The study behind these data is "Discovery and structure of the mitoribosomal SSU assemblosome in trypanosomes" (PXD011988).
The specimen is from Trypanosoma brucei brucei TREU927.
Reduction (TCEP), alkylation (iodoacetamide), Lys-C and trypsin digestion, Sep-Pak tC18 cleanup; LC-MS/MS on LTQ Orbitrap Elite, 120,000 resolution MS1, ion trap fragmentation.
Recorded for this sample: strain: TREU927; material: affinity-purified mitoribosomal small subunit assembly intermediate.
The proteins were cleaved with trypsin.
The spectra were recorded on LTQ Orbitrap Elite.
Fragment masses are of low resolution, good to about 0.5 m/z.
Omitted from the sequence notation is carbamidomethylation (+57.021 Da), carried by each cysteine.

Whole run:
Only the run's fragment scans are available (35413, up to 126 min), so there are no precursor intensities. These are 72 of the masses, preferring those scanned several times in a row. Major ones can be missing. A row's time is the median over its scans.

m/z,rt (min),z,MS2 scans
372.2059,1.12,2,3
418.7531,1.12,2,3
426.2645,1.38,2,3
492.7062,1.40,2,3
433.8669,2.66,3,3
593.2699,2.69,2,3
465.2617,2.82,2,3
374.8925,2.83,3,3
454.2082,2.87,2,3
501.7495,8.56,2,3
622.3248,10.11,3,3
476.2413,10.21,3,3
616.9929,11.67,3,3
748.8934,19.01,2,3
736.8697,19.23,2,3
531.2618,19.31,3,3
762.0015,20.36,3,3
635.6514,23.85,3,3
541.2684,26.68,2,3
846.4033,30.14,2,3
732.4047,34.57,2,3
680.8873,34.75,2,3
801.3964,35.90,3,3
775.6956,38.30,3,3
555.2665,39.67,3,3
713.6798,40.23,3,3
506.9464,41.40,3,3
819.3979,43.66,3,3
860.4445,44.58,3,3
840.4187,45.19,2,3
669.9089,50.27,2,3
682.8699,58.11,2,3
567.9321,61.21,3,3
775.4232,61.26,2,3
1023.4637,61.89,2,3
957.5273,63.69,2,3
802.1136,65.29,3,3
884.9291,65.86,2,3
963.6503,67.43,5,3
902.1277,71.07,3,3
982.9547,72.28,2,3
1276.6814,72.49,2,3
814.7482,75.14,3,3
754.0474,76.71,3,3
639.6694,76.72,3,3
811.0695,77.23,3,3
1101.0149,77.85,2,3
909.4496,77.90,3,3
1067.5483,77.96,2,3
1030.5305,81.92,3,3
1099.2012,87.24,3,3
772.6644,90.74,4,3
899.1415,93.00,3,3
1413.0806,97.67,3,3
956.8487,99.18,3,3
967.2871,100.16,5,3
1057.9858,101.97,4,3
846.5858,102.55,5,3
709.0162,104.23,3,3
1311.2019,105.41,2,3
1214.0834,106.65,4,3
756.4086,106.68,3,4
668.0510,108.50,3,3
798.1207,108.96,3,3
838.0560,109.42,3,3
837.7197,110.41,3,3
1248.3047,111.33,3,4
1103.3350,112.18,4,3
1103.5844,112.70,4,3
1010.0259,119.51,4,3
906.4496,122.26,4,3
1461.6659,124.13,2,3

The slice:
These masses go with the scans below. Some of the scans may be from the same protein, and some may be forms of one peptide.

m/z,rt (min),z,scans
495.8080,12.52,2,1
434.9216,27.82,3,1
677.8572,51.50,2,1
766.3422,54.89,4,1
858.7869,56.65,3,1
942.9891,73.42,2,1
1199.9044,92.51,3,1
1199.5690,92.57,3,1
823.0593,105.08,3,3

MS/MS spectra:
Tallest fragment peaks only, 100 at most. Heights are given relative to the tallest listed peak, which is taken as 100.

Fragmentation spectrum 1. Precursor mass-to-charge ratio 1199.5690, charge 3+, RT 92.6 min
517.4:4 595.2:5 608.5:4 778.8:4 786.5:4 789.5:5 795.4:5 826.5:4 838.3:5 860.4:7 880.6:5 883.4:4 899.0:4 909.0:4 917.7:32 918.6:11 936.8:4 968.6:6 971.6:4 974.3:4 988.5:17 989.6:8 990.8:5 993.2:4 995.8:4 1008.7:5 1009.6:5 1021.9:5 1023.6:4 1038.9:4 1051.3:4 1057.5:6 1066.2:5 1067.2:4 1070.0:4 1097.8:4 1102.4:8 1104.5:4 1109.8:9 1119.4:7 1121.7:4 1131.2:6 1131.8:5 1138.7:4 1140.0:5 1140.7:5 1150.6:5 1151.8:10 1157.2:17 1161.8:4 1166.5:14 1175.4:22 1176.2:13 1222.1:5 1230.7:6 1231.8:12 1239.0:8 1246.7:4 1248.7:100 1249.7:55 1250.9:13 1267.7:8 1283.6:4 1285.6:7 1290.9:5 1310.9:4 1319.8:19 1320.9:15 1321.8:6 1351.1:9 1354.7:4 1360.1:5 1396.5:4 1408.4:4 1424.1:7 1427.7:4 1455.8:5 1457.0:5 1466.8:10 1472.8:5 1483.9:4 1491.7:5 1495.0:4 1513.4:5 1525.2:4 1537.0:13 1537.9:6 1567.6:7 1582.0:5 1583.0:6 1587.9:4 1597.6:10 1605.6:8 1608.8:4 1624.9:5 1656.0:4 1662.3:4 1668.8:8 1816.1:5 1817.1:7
Suggested sequence: WESGLGAHLTEELISSAFSDFAPYAGAEQQQTR
Est. probability: 0.99
Peak assignments:
y11 1248.7
y11 isotope 1249.7
y8 917.7
b22(2+) 1175.4
y12 1319.8
y9 988.5
y12 isotope 1320.9
b22-18(2+) 1166.5
b14 1537.0
y11-17 1231.8
y8 isotope 918.6
y10 1151.8
y13 1466.8
b30(2+) 1597.6
y15 1668.8
y9 isotope 989.6
b14 isotope 1537.9
y11-18 1230.7
y14 isotope 1583.0
b19(2+) 1008.7
y14 1582.0
y6 789.5

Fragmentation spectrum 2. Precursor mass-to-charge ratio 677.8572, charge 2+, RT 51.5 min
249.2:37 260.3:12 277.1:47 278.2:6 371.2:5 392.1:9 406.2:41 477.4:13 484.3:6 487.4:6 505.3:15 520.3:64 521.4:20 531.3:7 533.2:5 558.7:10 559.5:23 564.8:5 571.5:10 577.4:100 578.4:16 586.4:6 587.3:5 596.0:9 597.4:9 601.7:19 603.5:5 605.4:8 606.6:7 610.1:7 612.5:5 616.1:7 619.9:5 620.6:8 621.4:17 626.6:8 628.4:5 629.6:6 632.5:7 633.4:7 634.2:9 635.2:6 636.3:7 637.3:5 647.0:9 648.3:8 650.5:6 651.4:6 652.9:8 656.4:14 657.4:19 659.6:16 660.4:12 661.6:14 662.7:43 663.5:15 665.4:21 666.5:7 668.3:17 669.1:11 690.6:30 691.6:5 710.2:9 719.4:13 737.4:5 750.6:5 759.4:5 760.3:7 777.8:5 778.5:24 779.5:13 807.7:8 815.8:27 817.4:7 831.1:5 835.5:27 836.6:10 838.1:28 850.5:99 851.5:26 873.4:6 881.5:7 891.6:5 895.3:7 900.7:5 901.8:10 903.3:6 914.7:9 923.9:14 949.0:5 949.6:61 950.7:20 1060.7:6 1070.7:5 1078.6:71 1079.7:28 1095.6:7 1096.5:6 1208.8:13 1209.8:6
Suggested sequence: LYEVCLGPYLK
Est. probability: 0.99
Peak assignments:
y5 577.4
y7 850.5
y9 1078.6
y4 520.3
y8 949.6
b2 277.1
b3 406.2
a2 249.2
y6 690.6
y9 isotope 1079.7
b7 835.5
y7 isotope 851.5
b6 778.5
b5 665.4
y8 isotope 950.7
y4 isotope 521.4
y10(2+) 621.4
y5 isotope 578.4
b4 505.3
b6 isotope 779.5
b10 1208.8
a4 477.4
y2 260.3
b7 isotope 836.6
b9 1095.6
b5 isotope 666.5
b7-18 817.4
b10 isotope 1209.8
b4-18 487.4
y6 isotope 691.6

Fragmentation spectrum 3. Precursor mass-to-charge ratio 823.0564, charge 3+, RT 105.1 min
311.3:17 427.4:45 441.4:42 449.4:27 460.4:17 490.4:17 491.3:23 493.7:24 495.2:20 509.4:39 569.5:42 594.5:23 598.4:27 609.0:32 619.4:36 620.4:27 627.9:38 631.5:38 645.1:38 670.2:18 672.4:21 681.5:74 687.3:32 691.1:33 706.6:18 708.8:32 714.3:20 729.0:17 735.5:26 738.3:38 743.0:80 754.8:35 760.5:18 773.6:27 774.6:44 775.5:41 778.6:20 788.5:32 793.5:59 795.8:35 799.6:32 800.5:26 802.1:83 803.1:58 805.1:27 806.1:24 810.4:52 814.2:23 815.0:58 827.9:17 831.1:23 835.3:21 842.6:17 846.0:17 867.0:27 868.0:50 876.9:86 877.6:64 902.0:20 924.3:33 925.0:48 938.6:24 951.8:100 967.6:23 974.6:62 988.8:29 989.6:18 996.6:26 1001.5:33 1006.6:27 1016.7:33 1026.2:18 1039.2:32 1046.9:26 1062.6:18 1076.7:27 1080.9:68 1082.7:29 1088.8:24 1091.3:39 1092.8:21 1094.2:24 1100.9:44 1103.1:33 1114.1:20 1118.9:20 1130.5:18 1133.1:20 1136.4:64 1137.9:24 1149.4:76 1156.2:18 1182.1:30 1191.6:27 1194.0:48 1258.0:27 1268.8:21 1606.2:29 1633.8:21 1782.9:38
Suggested sequence: none found

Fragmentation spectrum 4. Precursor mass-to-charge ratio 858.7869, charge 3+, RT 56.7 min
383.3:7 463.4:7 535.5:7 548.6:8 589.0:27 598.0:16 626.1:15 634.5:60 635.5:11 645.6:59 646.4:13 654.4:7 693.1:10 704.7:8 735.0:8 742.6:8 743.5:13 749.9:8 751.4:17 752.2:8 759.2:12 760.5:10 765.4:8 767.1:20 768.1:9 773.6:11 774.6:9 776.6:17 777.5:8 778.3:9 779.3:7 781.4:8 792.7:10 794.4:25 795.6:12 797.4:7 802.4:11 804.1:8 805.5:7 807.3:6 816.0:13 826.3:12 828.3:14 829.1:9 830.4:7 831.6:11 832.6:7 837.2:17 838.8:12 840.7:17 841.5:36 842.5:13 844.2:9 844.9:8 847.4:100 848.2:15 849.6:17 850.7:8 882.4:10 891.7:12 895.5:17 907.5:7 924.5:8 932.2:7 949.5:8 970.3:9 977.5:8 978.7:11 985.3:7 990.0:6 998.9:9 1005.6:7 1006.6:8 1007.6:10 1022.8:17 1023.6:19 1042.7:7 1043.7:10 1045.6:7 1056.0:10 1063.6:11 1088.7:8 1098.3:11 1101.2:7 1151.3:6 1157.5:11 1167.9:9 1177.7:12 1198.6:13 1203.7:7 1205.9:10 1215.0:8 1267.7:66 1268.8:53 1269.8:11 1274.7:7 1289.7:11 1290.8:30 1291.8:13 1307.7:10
Suggested sequence: QNHGNILFVGNIPFQTPWQHVK
Est. probability: 0.99
Peak assignments:
y10 1267.7
y10(2+) 634.5
b12-18(2+) 645.6
y10 isotope 1268.8
y6 794.4
y8 or b9 1023.6
b15(2+) 840.7
y13(2+) or b14(2+) 776.6
y7 895.5
b11(2+) 598.0
b6-18 646.4
y6 isotope 795.6
b10-17 1063.6
b12-18 1289.7
b15-18(2+) 831.6
y19(2+) 1098.3
b12 1307.7
b8 924.5
y3 383.3
b12(2+) 654.4
b8-17 907.5

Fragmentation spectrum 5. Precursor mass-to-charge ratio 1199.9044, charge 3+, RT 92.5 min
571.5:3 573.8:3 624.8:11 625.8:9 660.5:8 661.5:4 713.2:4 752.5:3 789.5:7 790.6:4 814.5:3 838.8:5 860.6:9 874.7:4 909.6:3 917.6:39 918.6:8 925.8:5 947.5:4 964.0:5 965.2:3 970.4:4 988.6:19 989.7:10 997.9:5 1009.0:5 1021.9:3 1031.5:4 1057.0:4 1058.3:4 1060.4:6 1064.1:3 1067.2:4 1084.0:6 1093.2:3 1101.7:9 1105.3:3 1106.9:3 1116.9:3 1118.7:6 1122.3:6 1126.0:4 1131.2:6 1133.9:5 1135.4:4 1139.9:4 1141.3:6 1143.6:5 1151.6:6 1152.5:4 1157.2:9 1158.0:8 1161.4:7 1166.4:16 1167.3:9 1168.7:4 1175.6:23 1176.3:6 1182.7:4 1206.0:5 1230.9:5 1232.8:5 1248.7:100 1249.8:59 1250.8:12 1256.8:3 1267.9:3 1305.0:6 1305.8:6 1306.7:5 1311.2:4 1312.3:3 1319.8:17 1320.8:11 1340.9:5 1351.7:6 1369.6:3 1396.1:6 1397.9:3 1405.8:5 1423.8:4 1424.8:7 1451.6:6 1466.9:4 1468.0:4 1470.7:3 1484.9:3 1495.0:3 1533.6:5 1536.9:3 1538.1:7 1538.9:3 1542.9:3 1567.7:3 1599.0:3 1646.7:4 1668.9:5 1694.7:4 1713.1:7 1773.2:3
Suggested sequence: WESGLGAHLTEELISSAFSDFAPYAGAEQQQTR at M+1
Est. probability: 0.99
Peak assignments:
y11 1248.7
y11 isotope 1249.8
y8 917.6
y9 988.6
y12 1319.8
b22-18(2+) 1166.4
y11(2+) 624.8
y12 isotope 1320.8
y9 isotope 989.7
y7 860.6
y8 isotope 918.6
y5 660.5
y6 789.5
y10 1151.6
b13-18 1405.8
y15 1668.9
b25(2+) 1340.9
y6 isotope 790.6
y5 isotope 661.5
y10 isotope 1152.5
y13 1466.9
b13 1423.8
b18(2+) 965.2
b14 1536.9

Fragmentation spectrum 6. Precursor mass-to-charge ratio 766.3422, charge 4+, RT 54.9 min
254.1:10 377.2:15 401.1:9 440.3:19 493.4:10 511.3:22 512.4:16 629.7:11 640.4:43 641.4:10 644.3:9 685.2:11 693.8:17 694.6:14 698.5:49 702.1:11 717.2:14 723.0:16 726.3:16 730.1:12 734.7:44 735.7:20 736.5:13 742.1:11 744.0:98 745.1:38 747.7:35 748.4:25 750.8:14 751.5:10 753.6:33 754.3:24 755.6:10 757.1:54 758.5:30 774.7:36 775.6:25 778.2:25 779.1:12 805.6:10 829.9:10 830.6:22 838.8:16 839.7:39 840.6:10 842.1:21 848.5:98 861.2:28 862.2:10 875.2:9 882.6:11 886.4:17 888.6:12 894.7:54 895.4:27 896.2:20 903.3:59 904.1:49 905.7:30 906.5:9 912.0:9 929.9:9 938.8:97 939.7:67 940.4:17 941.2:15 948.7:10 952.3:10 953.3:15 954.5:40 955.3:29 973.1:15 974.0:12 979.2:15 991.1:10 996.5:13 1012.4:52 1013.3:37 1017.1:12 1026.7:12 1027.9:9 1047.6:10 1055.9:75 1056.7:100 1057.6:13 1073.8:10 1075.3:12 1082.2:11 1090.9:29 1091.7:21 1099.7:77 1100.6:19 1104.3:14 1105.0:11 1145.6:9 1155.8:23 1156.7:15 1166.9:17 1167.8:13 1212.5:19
Suggested sequence: not identified

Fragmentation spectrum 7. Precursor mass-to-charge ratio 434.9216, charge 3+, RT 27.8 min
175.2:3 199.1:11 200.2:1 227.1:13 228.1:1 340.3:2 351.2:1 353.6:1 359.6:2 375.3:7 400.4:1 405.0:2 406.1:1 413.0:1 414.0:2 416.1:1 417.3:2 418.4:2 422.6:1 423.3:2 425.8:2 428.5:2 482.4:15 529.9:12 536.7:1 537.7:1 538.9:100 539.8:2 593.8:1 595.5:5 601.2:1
Suggested sequence: LLLTLPENHPR
Est. probability: 0.85
Runners-up: other, 0.15
Peak assignments:
y9(2+) 538.9
y8(2+) 482.4
b2 227.1
y9-18(2+) 529.9
a2 199.1
y6(2+) 375.3
y10(2+) 595.5
y1 175.2
y9(3+) 359.6

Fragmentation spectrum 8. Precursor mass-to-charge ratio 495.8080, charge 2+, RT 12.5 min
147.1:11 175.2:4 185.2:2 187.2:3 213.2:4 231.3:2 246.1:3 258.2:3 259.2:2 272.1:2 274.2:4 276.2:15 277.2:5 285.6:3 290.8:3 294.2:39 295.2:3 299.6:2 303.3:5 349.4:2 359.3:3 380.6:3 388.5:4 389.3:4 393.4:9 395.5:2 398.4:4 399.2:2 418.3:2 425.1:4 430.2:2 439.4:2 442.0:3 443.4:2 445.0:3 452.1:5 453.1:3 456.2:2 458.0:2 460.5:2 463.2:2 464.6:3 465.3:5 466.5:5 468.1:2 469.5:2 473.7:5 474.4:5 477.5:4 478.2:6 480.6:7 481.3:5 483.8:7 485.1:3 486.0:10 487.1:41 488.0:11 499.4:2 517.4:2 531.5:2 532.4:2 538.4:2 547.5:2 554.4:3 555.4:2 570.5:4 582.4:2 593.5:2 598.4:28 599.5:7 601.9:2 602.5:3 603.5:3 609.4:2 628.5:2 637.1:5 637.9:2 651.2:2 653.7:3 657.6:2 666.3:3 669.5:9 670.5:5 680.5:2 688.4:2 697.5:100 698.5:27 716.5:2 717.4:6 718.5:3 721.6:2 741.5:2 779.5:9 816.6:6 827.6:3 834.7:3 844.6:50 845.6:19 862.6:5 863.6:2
Suggested sequence: RLQTVVFK
Est. probability: 0.99
Peak assignments:
b6 697.5
b7 844.6
precursor-18(2+) 487.1
y2 294.2
b5 598.4
b6 isotope 698.5
b7 isotope 845.6
y2-18 276.2
y1 147.1
y3 393.4
a6 669.5
b5 isotope 599.5
b4-18 481.3
b3 398.4
y7 834.7
b7-17 827.6
b6-17 680.5

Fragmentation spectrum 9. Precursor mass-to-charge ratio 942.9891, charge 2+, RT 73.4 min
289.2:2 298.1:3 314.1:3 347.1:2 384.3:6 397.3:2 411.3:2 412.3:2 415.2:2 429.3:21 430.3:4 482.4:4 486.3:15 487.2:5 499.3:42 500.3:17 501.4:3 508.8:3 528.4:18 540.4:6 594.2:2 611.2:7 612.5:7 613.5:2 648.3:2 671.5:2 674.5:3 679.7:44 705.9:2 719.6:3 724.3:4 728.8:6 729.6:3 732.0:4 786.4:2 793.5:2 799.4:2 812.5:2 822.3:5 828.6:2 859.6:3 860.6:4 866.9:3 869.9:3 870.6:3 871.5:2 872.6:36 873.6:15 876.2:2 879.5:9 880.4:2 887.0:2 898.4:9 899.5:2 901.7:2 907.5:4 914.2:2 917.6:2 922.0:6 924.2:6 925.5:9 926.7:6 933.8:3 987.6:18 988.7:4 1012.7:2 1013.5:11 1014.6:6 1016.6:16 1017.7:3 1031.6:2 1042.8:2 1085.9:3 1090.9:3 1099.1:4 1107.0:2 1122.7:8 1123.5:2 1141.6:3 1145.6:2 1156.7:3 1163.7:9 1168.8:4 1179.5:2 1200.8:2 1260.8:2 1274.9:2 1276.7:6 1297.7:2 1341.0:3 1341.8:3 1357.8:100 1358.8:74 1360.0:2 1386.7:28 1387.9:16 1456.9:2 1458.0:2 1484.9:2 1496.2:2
Suggested sequence: IEWVPCLDPYLPINR
Est. probability: 0.99
Peak assignments:
y11 1357.8
y11 isotope 1358.8
y11(2+) 679.7
y4 499.3
y7 872.6
b11 1386.7
b3 429.3
b4 528.4
y8 987.6
y4 isotope 500.3
y7 isotope 873.6
b8 1013.5
b7 898.4
y5 612.5
y3-18 384.3
b8 isotope 1014.6
y8 isotope 988.7
y4-17 482.4
b3 isotope 430.3
y12 isotope 1458.0
y5 isotope 613.5
y10 1260.8
y12 1456.9
y2 289.2
b3-18 411.3
b7 isotope 899.5

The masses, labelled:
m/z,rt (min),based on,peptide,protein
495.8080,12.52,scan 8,RLQTVVFK,Small ribosomal subunit protein uS4 (P17959)
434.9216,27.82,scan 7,LLLTLPENHPR,Small ribosomal subunit protein uS4 (P17959)
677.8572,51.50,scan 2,LYEVCLGPYLK,Glycogenin glucosyltransferase (Q383H3)
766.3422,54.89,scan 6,no label,-
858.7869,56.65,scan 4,QNHGNILFVGNIPFQTPWQHVK,"RNA-binding protein, putative (Q38D54)"
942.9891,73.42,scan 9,IEWVPCLDPYLPINR,Glycogenin glucosyltransferase (Q383H3)
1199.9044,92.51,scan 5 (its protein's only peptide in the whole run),WESGLGAHLTEELISSAFSDFAPYAGAEQQQTR at M+1,Tb07.13M20.280 (rests on one peptide)
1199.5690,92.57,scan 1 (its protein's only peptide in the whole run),WESGLGAHLTEELISSAFSDFAPYAGAEQQQTR,Tb07.13M20.280 (rests on one peptide)
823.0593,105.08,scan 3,no label,-

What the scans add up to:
- Scans 2 and 9: 2 peptides of Glycogenin glucosyltransferase (Tb11.01.2840, Q383H3). These scans cover residues 72-86 and 313-323 of its 334 residues.
- Scans 7 and 8: 2 peptides of Small ribosomal subunit protein uS4 (P17959). These scans cover residues 57-67 and 107-114 of its 190 residues.